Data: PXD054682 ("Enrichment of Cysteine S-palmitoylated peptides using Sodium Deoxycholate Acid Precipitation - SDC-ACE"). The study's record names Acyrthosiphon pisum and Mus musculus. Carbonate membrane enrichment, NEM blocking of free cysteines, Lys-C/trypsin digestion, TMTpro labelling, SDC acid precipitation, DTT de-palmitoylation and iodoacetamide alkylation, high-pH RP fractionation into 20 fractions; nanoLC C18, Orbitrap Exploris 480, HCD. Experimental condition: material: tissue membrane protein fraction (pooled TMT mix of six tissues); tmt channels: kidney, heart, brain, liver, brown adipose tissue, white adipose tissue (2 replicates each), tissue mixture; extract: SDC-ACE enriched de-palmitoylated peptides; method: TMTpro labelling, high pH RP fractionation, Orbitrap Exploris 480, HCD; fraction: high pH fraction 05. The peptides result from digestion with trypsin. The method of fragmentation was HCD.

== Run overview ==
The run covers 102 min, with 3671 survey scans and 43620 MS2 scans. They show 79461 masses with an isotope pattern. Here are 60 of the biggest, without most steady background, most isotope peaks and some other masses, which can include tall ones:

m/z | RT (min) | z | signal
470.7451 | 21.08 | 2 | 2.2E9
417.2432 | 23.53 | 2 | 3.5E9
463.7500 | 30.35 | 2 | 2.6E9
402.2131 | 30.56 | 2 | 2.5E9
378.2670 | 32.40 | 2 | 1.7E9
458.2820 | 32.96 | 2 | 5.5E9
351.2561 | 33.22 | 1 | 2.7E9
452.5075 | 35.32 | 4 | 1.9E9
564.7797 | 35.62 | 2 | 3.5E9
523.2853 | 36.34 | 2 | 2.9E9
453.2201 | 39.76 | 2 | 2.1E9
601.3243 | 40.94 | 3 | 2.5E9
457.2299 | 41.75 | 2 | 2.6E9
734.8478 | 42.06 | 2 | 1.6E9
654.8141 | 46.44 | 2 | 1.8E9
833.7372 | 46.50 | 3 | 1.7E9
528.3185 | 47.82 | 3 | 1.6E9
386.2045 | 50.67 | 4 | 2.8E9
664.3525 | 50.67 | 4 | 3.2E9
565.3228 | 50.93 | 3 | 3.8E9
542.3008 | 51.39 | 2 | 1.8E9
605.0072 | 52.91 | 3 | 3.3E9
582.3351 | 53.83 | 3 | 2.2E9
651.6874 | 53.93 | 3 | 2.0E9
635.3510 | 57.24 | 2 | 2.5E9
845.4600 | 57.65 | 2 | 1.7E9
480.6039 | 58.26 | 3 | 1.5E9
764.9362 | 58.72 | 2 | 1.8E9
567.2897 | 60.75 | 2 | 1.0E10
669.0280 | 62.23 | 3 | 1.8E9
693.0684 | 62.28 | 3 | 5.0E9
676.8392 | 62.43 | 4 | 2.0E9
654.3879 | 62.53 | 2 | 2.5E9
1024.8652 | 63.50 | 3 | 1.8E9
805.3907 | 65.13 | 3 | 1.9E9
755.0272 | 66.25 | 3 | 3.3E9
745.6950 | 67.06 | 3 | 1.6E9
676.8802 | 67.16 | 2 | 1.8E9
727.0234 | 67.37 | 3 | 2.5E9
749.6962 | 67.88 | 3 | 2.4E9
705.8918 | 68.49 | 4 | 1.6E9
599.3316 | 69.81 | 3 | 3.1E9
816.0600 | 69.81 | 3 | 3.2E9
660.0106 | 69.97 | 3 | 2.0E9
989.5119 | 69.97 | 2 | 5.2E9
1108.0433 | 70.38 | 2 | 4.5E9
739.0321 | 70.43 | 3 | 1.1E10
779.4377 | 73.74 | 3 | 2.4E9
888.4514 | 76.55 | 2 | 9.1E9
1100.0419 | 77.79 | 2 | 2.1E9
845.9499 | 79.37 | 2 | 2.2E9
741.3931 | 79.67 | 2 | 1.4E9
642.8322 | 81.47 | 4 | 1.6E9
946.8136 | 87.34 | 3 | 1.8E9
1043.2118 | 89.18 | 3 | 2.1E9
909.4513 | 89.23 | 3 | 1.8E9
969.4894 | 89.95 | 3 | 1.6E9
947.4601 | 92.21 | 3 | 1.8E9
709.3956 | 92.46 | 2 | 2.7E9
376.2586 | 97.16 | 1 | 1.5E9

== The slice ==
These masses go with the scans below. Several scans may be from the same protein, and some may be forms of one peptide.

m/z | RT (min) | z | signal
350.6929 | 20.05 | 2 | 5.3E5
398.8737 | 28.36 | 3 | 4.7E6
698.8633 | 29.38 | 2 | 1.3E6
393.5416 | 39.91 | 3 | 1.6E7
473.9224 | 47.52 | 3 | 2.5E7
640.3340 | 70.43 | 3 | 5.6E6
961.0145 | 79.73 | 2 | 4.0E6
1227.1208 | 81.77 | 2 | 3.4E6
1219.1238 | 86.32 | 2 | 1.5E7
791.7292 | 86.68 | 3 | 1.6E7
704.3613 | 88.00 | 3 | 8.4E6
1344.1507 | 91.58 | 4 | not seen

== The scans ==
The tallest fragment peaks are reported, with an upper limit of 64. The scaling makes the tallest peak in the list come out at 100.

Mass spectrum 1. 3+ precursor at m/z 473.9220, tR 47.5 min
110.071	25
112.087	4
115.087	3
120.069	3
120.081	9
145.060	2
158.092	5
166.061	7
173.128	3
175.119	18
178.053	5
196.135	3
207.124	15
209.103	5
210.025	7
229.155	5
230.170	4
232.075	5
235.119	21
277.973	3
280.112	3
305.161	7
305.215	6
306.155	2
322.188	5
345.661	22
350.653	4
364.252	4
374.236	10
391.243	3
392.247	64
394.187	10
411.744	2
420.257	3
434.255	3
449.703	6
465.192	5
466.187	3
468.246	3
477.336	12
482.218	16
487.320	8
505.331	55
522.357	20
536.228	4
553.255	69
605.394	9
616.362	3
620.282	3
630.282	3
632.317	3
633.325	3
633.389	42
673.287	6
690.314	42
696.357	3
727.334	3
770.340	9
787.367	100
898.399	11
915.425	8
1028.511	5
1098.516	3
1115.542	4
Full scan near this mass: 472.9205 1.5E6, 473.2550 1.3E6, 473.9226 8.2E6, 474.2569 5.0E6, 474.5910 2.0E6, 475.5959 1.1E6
Candidates:
1. (tmtpro)-SLQPHAC(cam)FR - firm
Protein: Cytoplasmic dynein 1 heavy chain 1 (Dync1h1, Q9JHU4)
Labelled peaks:
110.071	25	imm H
112.087	4	imm R-17
115.087	3	n/a
120.069	3	n/a
120.081	9	imm F
145.060	2	n/a
158.092	5	y1-17
166.061	7	n/a
173.128	3	n/a
175.119	18	y1
178.053	5	n/a
196.135	3	n/a
207.124	15	internal PH-28
209.103	5	internal HA
210.025	7	n/a
229.155	5	n/a
230.170	4	n/a
232.075	5	internal AC(cam)
235.119	21	internal PH
277.973	3	n/a
280.112	3	n/a
305.161	7	y2-17
305.215	6	whole tag
306.155	2	internal PHA
322.188	5	y2
345.661	22	y5(2+)
350.653	4	n/a
364.252	4	a1
374.236	10	n/a
391.243	3	n/a
392.247	64	b1
394.187	10	y6(2+)
411.744	2	n/a
420.257	3	n/a
434.255	3	b5(2+)
449.703	6	y7-17(2+)
465.192	5	y3-17
466.187	3	internal PHAC(cam)
468.246	3	p-17(3+)
477.336	12	a2
482.218	16	y3
487.320	8	b2-18
505.331	55	b2
522.357	20	n/a
536.228	4	y4-17
553.255	69	y4
605.394	9	a3
616.362	3	b3-17
620.282	3	n/a
630.282	3	n/a
632.317	3	n/a
633.325	3	n/a
633.389	42	b3
673.287	6	y5-17
690.314	42	y5
696.357	3	n/a
727.334	3	n/a
770.340	9	y6-17
787.367	100	y6
898.399	11	y7-17
915.425	8	y7
1028.511	5	y8
1098.516	3	n/a
1115.542	4	n/a

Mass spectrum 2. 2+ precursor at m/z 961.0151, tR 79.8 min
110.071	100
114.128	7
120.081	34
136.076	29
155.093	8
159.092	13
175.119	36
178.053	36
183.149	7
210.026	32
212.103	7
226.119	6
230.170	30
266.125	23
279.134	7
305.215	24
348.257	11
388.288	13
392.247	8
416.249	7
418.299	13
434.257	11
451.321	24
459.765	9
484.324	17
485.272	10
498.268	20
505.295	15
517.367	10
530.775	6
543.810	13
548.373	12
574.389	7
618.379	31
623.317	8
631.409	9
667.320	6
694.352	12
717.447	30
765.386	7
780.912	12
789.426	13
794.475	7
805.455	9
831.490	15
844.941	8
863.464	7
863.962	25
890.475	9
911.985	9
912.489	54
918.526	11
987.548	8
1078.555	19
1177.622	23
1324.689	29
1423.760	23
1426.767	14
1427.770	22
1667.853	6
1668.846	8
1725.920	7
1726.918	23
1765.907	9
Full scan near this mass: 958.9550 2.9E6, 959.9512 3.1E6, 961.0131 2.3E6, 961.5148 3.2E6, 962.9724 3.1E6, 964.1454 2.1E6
Candidates:
1. (tmtpro)-EAIVNSC(cam)VFVHQTL - firm
Protein: Cytoplasmic dynein 1 heavy chain 1 (Dync1h1, Q9JHU4)
Labelled peaks:
110.071	100	imm H
114.128	7	n/a
120.081	34	imm F
136.076	29	n/a
155.093	8	n/a
159.092	13	n/a
175.119	36	n/a
178.053	36	n/a
183.149	7	n/a
210.026	32	n/a
212.103	7	n/a
226.119	6	n/a
230.170	30	n/a
266.125	23	n/a
279.134	7	n/a
305.215	24	whole tag
348.257	11	n/a
388.288	13	n/a
392.247	8	n/a
416.249	7	n/a
418.299	13	n/a
434.257	11	b1
451.321	24	n/a
459.765	9	n/a
484.324	17	n/a
485.272	10	n/a
498.268	20	y4
505.295	15	b2
517.367	10	n/a
530.775	6	n/a
543.810	13	n/a
548.373	12	n/a
574.389	7	n/a
618.379	31	b3
623.317	8	n/a
631.409	9	n/a
667.320	6	n/a
694.352	12	n/a
717.447	30	b4
765.386	7	n/a
780.912	12	b11(2+)
789.426	13	n/a
794.475	7	n/a
805.455	9	n/a
831.490	15	b5
844.941	8	b12(2+)
863.464	7	n/a
863.962	25	n/a
890.475	9	n/a
911.985	9	n/a
912.489	54	n/a
918.526	11	b6
987.548	8	n/a
1078.555	19	b7
1177.622	23	b8
1324.689	29	b9
1423.760	23	b10
1426.767	14	n/a
1427.770	22	n/a
1667.853	6	n/a
1668.846	8	n/a
1725.920	7	n/a
1726.918	23	n/a
1765.907	9	n/a

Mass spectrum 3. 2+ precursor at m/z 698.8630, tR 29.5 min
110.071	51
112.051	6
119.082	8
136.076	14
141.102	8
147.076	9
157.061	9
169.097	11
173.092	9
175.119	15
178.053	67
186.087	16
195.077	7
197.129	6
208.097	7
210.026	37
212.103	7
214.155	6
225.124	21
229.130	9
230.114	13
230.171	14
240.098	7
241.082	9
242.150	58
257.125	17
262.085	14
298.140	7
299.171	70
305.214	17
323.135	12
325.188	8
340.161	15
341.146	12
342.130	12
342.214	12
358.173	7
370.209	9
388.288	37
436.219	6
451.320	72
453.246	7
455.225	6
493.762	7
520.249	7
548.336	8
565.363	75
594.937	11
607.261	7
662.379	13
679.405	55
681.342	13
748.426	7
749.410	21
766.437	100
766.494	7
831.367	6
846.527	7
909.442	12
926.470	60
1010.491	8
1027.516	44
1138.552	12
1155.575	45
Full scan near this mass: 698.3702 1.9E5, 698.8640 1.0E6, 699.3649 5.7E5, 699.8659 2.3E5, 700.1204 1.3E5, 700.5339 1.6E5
Candidates:
1. LQGATC(cam)SNNK(tmtpro) - firm
Protein: Cytoplasmic dynein 1 heavy chain 1 (Dync1h1, Q9JHU4)
Labelled peaks:
110.071	51	n/a
112.051	6	n/a
119.082	8	n/a
136.076	14	n/a
141.102	8	n/a
147.076	9	n/a
157.061	9	n/a
169.097	11	n/a
173.092	9	internal AT
175.119	15	n/a
178.053	67	n/a
186.087	16	internal QG
195.077	7	n/a
197.129	6	n/a
208.097	7	n/a
210.026	37	n/a
212.103	7	internal GAT-18
214.155	6	a2
225.124	21	b2-17
229.130	9	n/a
230.114	13	internal GAT
230.171	14	n/a
240.098	7	n/a
241.082	9	n/a
242.150	58	b2
257.125	17	internal QGA
262.085	14	internal TC(cam)
298.140	7	n/a
299.171	70	b3
305.214	17	whole tag
323.135	12	n/a
325.188	8	n/a
340.161	15	n/a
341.146	12	n/a
342.130	12	n/a
342.214	12	a4
358.173	7	internal QGAT
370.209	9	b4
388.288	37	n/a
436.219	6	n/a
451.320	72	y1
453.246	7	b5-18
455.225	6	y5-17(2+)
493.762	7	n/a
520.249	7	n/a
548.336	8	y2-17
565.363	75	y2
594.937	11	n/a
607.261	7	n/a
662.379	13	y3-17
679.405	55	y3
681.342	13	n/a
748.426	7	y4-18
749.410	21	y4-17
766.437	100	y4
766.494	7	n/a
831.367	6	n/a
846.527	7	n/a
909.442	12	y5-17
926.470	60	y5
1010.491	8	y6-17
1027.516	44	y6
1138.552	12	y8-17
1155.575	45	y8

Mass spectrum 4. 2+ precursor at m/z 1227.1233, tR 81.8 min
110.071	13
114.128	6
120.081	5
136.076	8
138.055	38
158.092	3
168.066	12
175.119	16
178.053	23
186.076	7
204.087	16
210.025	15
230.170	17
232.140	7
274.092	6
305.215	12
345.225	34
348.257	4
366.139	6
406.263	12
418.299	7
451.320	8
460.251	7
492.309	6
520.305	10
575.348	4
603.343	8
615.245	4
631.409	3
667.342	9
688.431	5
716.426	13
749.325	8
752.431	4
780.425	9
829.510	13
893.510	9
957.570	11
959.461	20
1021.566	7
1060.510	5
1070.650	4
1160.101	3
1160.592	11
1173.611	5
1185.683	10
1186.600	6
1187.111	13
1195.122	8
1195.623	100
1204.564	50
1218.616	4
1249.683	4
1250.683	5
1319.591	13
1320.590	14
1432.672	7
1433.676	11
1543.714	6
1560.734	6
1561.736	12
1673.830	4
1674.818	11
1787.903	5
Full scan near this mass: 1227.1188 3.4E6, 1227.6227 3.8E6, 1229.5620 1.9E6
Candidates:
1. (tmtpro)-TNM(ox)LLQLDGSTPIC(cam)EDIGR - firm
Protein: Mitochondrial-processing peptidase subunit beta (Pmpcb, Q9CXT8)
Labelled peaks:
110.071	13	n/a
114.128	6	n/a
120.081	5	n/a
136.076	8	n/a
138.055	38	n/a
158.092	3	y1-17
168.066	12	n/a
175.119	16	y1
178.053	23	n/a
186.076	7	n/a
204.087	16	n/a
210.025	15	n/a
230.170	17	n/a
232.140	7	y2
274.092	6	n/a
305.215	12	whole tag
345.225	34	y3
348.257	4	n/a
366.139	6	n/a
406.263	12	b1
418.299	7	n/a
451.320	8	n/a
460.251	7	y4
492.309	6	a2
520.305	10	b2
575.348	4	n/a
603.343	8	b3-64
615.245	4	internal PIC(cam)ED
631.409	3	n/a
667.342	9	b3
688.431	5	n/a
716.426	13	b4-64
749.325	8	y6
752.431	4	a4
780.425	9	b4
829.510	13	b5-64
893.510	9	b5
957.570	11	b6-64
959.461	20	y8
1021.566	7	b6
1060.510	5	y9
1070.650	4	b7-64
1160.101	3	n/a
1160.592	11	n/a
1173.611	5	n/a
1185.683	10	b8-64
1186.600	6	n/a
1187.111	13	n/a
1195.122	8	p-64(2+)
1195.623	100	n/a
1204.564	50	y11
1218.616	4	p-17(2+)
1249.683	4	b8
1250.683	5	b8 isotope
1319.591	13	y12
1320.590	14	y12 isotope
1432.672	7	y13
1433.676	11	y13 isotope
1543.714	6	y14-17
1560.734	6	y14
1561.736	12	n/a
1673.830	4	y15
1674.818	11	n/a
1787.903	5	n/a

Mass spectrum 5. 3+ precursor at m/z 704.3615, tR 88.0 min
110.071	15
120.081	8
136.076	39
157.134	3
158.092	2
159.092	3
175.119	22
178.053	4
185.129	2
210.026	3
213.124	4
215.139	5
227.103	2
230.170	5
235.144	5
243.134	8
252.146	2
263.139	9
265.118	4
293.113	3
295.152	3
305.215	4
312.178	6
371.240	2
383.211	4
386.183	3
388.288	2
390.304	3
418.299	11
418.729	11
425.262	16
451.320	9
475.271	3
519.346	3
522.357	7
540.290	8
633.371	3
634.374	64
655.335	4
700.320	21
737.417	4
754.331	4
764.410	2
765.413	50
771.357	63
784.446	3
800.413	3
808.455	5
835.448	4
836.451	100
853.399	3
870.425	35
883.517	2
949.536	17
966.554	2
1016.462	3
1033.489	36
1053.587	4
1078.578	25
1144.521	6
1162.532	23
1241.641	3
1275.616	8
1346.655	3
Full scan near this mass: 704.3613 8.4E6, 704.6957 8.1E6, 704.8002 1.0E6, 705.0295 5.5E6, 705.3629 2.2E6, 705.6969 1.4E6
Candidates:
1. (tmtpro)-ITDMALEYVAC(cam)DLHR - firm
Protein: F-box/LRR-repeat protein 16 (Fbxl16, A2RT62)
Labelled peaks:
110.071	15	imm H
120.081	8	n/a
136.076	39	imm Y
157.134	3	internal AL-28
158.092	2	y1-17
159.092	3	n/a
175.119	22	y1
178.053	4	n/a
185.129	2	internal AL
210.026	3	n/a
213.124	4	n/a
215.139	5	internal LE-28
227.103	2	n/a
230.170	5	n/a
235.144	5	internal YV-28
243.134	8	internal LE
252.146	2	n/a
263.139	9	internal YV
265.118	4	internal EY-28
293.113	3	internal EY
295.152	3	y2-17
305.215	4	whole tag
312.178	6	y2
371.240	2	n/a
383.211	4	n/a
386.183	3	y6(2+)
388.288	2	n/a
390.304	3	a1
418.299	11	b1
418.729	11	n/a
425.262	16	y3
451.320	9	n/a
475.271	3	n/a
519.346	3	b2
522.357	7	n/a
540.290	8	y4
633.371	3	n/a
634.374	64	b3
655.335	4	n/a
700.320	21	y5
737.417	4	a4
754.331	4	y6-17
764.410	2	n/a
765.413	50	b4
771.357	63	y6
784.446	3	n/a
800.413	3	n/a
808.455	5	a5
835.448	4	n/a
836.451	100	b5
853.399	3	y7-17
870.425	35	y7
883.517	2	n/a
949.536	17	b6
966.554	2	n/a
1016.462	3	y8-17
1033.489	36	y8
1053.587	4	n/a
1078.578	25	b7
1144.521	6	y9-18
1162.532	23	y9
1241.641	3	b8
1275.616	8	y10
1346.655	3	y11

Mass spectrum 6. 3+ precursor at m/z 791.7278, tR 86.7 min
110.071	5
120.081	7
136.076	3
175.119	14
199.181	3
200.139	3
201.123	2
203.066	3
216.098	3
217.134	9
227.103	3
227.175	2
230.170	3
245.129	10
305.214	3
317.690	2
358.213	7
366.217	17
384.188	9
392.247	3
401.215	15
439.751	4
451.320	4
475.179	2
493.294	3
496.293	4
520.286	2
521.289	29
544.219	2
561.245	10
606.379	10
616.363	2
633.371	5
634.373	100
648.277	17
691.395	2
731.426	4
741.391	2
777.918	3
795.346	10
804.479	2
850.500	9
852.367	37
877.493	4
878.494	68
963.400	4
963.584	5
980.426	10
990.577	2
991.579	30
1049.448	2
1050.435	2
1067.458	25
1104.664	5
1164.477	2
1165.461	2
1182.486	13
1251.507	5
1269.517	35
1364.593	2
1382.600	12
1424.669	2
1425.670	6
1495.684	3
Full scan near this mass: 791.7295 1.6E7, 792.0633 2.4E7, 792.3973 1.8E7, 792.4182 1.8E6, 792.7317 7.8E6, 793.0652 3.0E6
Candidates:
1. (tmtpro)-SEIPFLISDSQGFSC(cam)PER - firm
Protein: Desmoglein-2 (Dsg2, O55111)
Labelled peaks:
110.071	5	n/a
120.081	7	imm F
136.076	3	n/a
175.119	14	y1
199.181	3	internal LI-28
200.139	3	n/a
201.123	2	internal IS
203.066	3	internal SD
216.098	3	internal SQ
217.134	9	internal PF-28
227.103	3	internal PE
227.175	2	internal LI
230.170	3	n/a
245.129	10	internal PF
305.214	3	whole tag
317.690	2	n/a
358.213	7	internal IPF
366.217	17	n/a
384.188	9	y3-17
392.247	3	b1
401.215	15	y3
439.751	4	n/a
451.320	4	n/a
475.179	2	n/a
493.294	3	a2
496.293	4	n/a
520.286	2	n/a
521.289	29	b2
544.219	2	y4-17
561.245	10	y4
606.379	10	a3
616.363	2	b3-18
633.371	5	n/a
634.373	100	b3
648.277	17	y5
691.395	2	n/a
731.426	4	b4
741.391	2	n/a
777.918	3	n/a
795.346	10	y6
804.479	2	n/a
850.500	9	a5
852.367	37	y7
877.493	4	n/a
878.494	68	b5
963.400	4	y8-17
963.584	5	a6
980.426	10	y8
990.577	2	n/a
991.579	30	b6
1049.448	2	y9-18
1050.435	2	y9-17
1067.458	25	y9
1104.664	5	b7
1164.477	2	y10-18
1165.461	2	y10-17
1182.486	13	y10
1251.507	5	y11-18
1269.517	35	y11
1364.593	2	y12-18
1382.600	12	y12
1424.669	2	n/a
1425.670	6	n/a
1495.684	3	y13

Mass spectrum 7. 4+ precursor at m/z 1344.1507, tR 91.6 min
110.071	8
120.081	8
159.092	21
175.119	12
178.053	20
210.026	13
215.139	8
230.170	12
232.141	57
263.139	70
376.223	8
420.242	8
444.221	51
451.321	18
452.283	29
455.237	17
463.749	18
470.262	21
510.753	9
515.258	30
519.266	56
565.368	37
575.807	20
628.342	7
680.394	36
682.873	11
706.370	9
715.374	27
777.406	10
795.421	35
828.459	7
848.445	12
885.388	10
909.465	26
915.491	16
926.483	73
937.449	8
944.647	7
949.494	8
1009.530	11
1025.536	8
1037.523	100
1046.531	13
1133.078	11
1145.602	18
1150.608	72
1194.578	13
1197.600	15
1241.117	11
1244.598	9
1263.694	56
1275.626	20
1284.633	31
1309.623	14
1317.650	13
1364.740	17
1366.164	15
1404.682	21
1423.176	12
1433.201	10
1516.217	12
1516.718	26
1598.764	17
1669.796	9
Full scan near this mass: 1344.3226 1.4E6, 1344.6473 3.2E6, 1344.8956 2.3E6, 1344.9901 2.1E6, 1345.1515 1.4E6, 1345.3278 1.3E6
Candidates: no confident match

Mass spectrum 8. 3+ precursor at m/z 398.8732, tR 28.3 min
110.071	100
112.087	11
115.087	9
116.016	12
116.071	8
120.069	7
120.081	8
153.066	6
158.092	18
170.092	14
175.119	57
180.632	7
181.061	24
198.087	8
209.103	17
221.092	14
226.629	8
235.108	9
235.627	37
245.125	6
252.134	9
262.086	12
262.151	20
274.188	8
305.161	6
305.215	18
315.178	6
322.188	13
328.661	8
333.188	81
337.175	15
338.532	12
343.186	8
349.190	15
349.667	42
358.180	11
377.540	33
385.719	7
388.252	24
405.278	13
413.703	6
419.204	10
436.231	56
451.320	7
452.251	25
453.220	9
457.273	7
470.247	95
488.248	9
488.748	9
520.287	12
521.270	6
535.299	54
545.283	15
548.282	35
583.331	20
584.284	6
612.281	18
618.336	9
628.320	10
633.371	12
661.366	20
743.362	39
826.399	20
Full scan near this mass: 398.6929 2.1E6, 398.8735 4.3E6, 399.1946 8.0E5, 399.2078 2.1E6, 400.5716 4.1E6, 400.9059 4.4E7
Candidates:
1. (tmtpro)-M(ox)C(cam)LHASR - firm
Protein: ER membrane protein complex subunit 9 (Emc9, Q9DB76)
Labelled peaks:
110.071	100	imm H
112.087	11	imm R-17
115.087	9	n/a
116.016	12	n/a
116.071	8	n/a
120.069	7	n/a
120.081	8	n/a
153.066	6	n/a
158.092	18	y1-17
170.092	14	n/a
175.119	57	y1
180.632	7	n/a
181.061	24	n/a
198.087	8	n/a
209.103	17	internal HA
221.092	14	n/a
226.629	8	n/a
235.108	9	n/a
235.627	37	y4(2+)
245.125	6	y2-17
252.134	9	n/a
262.086	12	n/a
262.151	20	y2
274.188	8	n/a
305.161	6	n/a
305.215	18	whole tag
315.178	6	y3-18
322.188	13	internal LHA
328.661	8	n/a
333.188	81	y3
337.175	15	n/a
338.532	12	n/a
343.186	8	n/a
349.190	15	n/a
349.667	42	n/a
358.180	11	n/a
377.540	33	p-64(3+)
385.719	7	n/a
388.252	24	n/a
405.278	13	n/a
413.703	6	n/a
419.204	10	n/a
436.231	56	n/a
451.320	7	n/a
452.251	25	b1
453.220	9	y4-17
457.273	7	n/a
470.247	95	y4
488.248	9	n/a
488.748	9	n/a
520.287	12	n/a
521.270	6	n/a
535.299	54	n/a
545.283	15	n/a
548.282	35	b2-64
583.331	20	y5
584.284	6	a2
612.281	18	b2
618.336	9	n/a
628.320	10	n/a
633.371	12	n/a
661.366	20	b3-64
743.362	39	y6
826.399	20	n/a

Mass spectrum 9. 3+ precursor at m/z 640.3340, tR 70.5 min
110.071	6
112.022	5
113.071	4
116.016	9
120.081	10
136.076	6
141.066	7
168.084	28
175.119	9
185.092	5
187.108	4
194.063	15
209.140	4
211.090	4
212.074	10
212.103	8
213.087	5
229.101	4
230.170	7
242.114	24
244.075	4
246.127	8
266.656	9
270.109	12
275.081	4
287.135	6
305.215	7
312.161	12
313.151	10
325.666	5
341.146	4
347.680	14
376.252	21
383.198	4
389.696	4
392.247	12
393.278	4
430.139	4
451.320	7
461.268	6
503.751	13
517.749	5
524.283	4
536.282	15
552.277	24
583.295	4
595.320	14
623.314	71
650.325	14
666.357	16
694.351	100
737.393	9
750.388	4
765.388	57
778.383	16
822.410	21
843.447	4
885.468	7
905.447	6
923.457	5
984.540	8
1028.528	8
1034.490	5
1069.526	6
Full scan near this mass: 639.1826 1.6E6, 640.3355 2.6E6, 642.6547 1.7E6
Candidates: unidentified

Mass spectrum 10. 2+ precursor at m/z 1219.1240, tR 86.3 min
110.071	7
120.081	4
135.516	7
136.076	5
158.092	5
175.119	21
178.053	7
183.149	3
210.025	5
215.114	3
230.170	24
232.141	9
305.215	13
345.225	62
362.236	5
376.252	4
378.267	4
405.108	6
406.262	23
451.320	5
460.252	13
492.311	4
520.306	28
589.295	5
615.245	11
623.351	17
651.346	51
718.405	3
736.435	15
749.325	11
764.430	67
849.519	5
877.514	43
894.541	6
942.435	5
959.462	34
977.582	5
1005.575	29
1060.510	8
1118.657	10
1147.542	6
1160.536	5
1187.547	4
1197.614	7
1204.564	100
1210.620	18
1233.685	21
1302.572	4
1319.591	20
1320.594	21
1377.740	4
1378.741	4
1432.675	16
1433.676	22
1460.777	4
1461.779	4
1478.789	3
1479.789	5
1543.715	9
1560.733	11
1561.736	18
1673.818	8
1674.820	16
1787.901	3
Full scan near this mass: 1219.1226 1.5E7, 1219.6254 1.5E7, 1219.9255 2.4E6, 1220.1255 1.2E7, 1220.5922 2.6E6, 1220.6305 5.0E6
Relative to scan 4, this peptide measures about 16.00 Da lighter. The peaks in common include that scan's y6, y8, y9, y11, y12, y13, y14 and y15. Shifted by that mass: that scan's b3 to 651.346, b4 to 764.430, b5 to 877.514, b6 to 1005.575, b8 to 1233.685.
Candidates:
1. (tmtpro)-TNMLLQLDGSTPIC(cam)EDIGR - firm
Protein: Mitochondrial-processing peptidase subunit beta (Pmpcb, Q9CXT8)
Labelled peaks:
110.071	7	n/a
120.081	4	n/a
135.516	7	n/a
136.076	5	n/a
158.092	5	y1-17
175.119	21	y1
178.053	7	n/a
183.149	3	n/a
210.025	5	n/a
215.114	3	y2-17
230.170	24	n/a
232.141	9	y2
305.215	13	whole tag
345.225	62	y3
362.236	5	n/a
376.252	4	n/a
378.267	4	a1
405.108	6	internal C(cam)ED
406.262	23	b1
451.320	5	n/a
460.252	13	y4
492.311	4	a2
520.306	28	b2
589.295	5	y5
615.245	11	internal PIC(cam)ED
623.351	17	a3
651.346	51	b3
718.405	3	n/a
736.435	15	a4
749.325	11	y6
764.430	67	b4
849.519	5	a5
877.514	43	b5
894.541	6	n/a
942.435	5	y8-17
959.462	34	y8
977.582	5	a6
1005.575	29	b6
1060.510	8	y9
1118.657	10	b7
1147.542	6	y10
1160.536	5	n/a
1187.547	4	y11-17
1197.614	7	n/a
1204.564	100	y11
1210.620	18	p-17(2+)
1233.685	21	b8
1302.572	4	y12-17
1319.591	20	y12
1320.594	21	y12 isotope
1377.740	4	b10
1378.741	4	b10 isotope
1432.675	16	y13
1433.676	22	y13 isotope
1460.777	4	b11-18
1461.779	4	b11-18 isotope
1478.789	3	b11
1479.789	5	b11 isotope
1543.715	9	y14-17
1560.733	11	y14
1561.736	18	y14 isotope
1673.818	8	y15
1674.820	16	y15 isotope
1787.901	3	n/a

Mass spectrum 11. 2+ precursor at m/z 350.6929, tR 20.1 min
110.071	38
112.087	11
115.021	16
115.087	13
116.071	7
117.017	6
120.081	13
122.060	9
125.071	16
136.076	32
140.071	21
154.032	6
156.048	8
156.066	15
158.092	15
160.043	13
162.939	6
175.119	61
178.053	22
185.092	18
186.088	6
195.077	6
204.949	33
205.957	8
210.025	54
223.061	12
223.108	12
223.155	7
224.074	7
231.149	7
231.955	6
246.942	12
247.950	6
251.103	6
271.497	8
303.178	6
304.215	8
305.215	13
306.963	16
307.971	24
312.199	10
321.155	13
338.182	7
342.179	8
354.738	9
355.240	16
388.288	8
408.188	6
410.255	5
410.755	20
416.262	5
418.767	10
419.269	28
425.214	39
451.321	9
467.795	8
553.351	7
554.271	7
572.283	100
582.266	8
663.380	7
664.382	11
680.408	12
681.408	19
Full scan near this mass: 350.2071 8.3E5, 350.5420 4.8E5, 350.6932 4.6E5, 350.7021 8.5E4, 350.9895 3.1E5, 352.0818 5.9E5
Candidates: no reliable match

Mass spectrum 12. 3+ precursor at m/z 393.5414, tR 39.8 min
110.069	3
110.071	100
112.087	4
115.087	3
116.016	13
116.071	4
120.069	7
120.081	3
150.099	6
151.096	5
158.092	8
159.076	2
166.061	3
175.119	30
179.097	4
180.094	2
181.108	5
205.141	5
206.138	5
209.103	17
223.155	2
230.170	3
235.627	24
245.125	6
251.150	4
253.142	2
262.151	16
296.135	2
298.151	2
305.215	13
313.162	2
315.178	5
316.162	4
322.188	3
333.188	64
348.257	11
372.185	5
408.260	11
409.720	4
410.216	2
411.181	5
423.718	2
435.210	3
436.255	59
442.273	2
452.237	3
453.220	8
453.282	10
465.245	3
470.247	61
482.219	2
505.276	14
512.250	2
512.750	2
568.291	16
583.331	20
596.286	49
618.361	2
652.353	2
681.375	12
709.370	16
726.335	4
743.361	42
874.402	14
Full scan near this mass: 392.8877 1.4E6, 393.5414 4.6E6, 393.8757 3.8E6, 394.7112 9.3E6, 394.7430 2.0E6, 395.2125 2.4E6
Relative to scan 8, this peptide measures about 16.00 Da lighter. The peaks in common include that scan's y1, y2, y3, y4, y4(2+), y5 and y6. Moved by the same mass: that scan's b1 to 436.255, b2 to 596.286.
Candidates:
1. (tmtpro)-MC(cam)LHASR - firm
Protein: ER membrane protein complex subunit 9 (Emc9, Q9DB76)
Labelled peaks:
110.069	3	n/a
110.071	100	imm H
112.087	4	imm R-17
115.087	3	n/a
116.016	13	n/a
116.071	4	n/a
120.069	7	n/a
120.081	3	n/a
150.099	6	n/a
151.096	5	n/a
158.092	8	y1-17
159.076	2	internal AS
166.061	3	n/a
175.119	30	y1
179.097	4	n/a
180.094	2	n/a
181.108	5	internal HA-28
205.141	5	n/a
206.138	5	n/a
209.103	17	internal HA
223.155	2	internal LH-28
230.170	3	n/a
235.627	24	y4(2+)
245.125	6	y2-17
251.150	4	internal LH
253.142	2	n/a
262.151	16	y2
296.135	2	internal HAS
298.151	2	n/a
305.215	13	whole tag
313.162	2	n/a
315.178	5	y3-18
316.162	4	y3-17
322.188	3	internal LHA
333.188	64	y3
348.257	11	n/a
372.185	5	y6(2+)
408.260	11	a1
409.720	4	n/a
410.216	2	n/a
411.181	5	internal C(cam)LH
423.718	2	b4(2+)
435.210	3	n/a
436.255	59	b1
442.273	2	n/a
452.237	3	y4-18
453.220	8	y4-17
453.282	10	n/a
465.245	3	n/a
470.247	61	y4
482.219	2	internal C(cam)LHA
505.276	14	n/a
512.250	2	n/a
512.750	2	n/a
568.291	16	a2
583.331	20	y5
596.286	49	b2
618.361	2	n/a
652.353	2	n/a
681.375	12	a3
709.370	16	b3
726.335	4	y6-17
743.361	42	y6
874.402	14	n/a

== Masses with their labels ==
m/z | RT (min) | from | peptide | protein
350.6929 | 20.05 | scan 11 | unknown | -
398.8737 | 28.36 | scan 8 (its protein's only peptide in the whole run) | (tmtpro)-M(ox)C(cam)LHASR | Emc9 (rests on one peptide)
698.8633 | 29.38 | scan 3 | LQGATC(cam)SNNK(tmtpro) | Dync1h1
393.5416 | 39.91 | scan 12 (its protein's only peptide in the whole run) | (tmtpro)-MC(cam)LHASR | Emc9 (rests on one peptide)
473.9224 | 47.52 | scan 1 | (tmtpro)-SLQPHAC(cam)FR | Dync1h1
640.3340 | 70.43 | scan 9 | unknown | -
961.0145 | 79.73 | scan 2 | (tmtpro)-EAIVNSC(cam)VFVHQTL | Dync1h1
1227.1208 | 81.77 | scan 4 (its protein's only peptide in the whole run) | (tmtpro)-TNM(ox)LLQLDGSTPIC(cam)EDIGR | Pmpcb (rests on one peptide)
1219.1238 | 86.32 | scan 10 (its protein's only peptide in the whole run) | (tmtpro)-TNMLLQLDGSTPIC(cam)EDIGR | Pmpcb (rests on one peptide)
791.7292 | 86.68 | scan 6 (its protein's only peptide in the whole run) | (tmtpro)-SEIPFLISDSQGFSC(cam)PER | Dsg2 (rests on one peptide)
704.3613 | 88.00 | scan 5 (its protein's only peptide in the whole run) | (tmtpro)-ITDMALEYVAC(cam)DLHR | Fbxl16 (rests on one peptide)
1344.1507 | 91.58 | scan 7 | unknown | -

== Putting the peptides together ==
- Scans 1, 2 and 3: 3 peptides of Cytoplasmic dynein 1 heavy chain 1 (Dync1h1, Q9JHU4). These scans cover residues 3139-3152, 4113-4121 and 4563-4572 of its 4644 residues.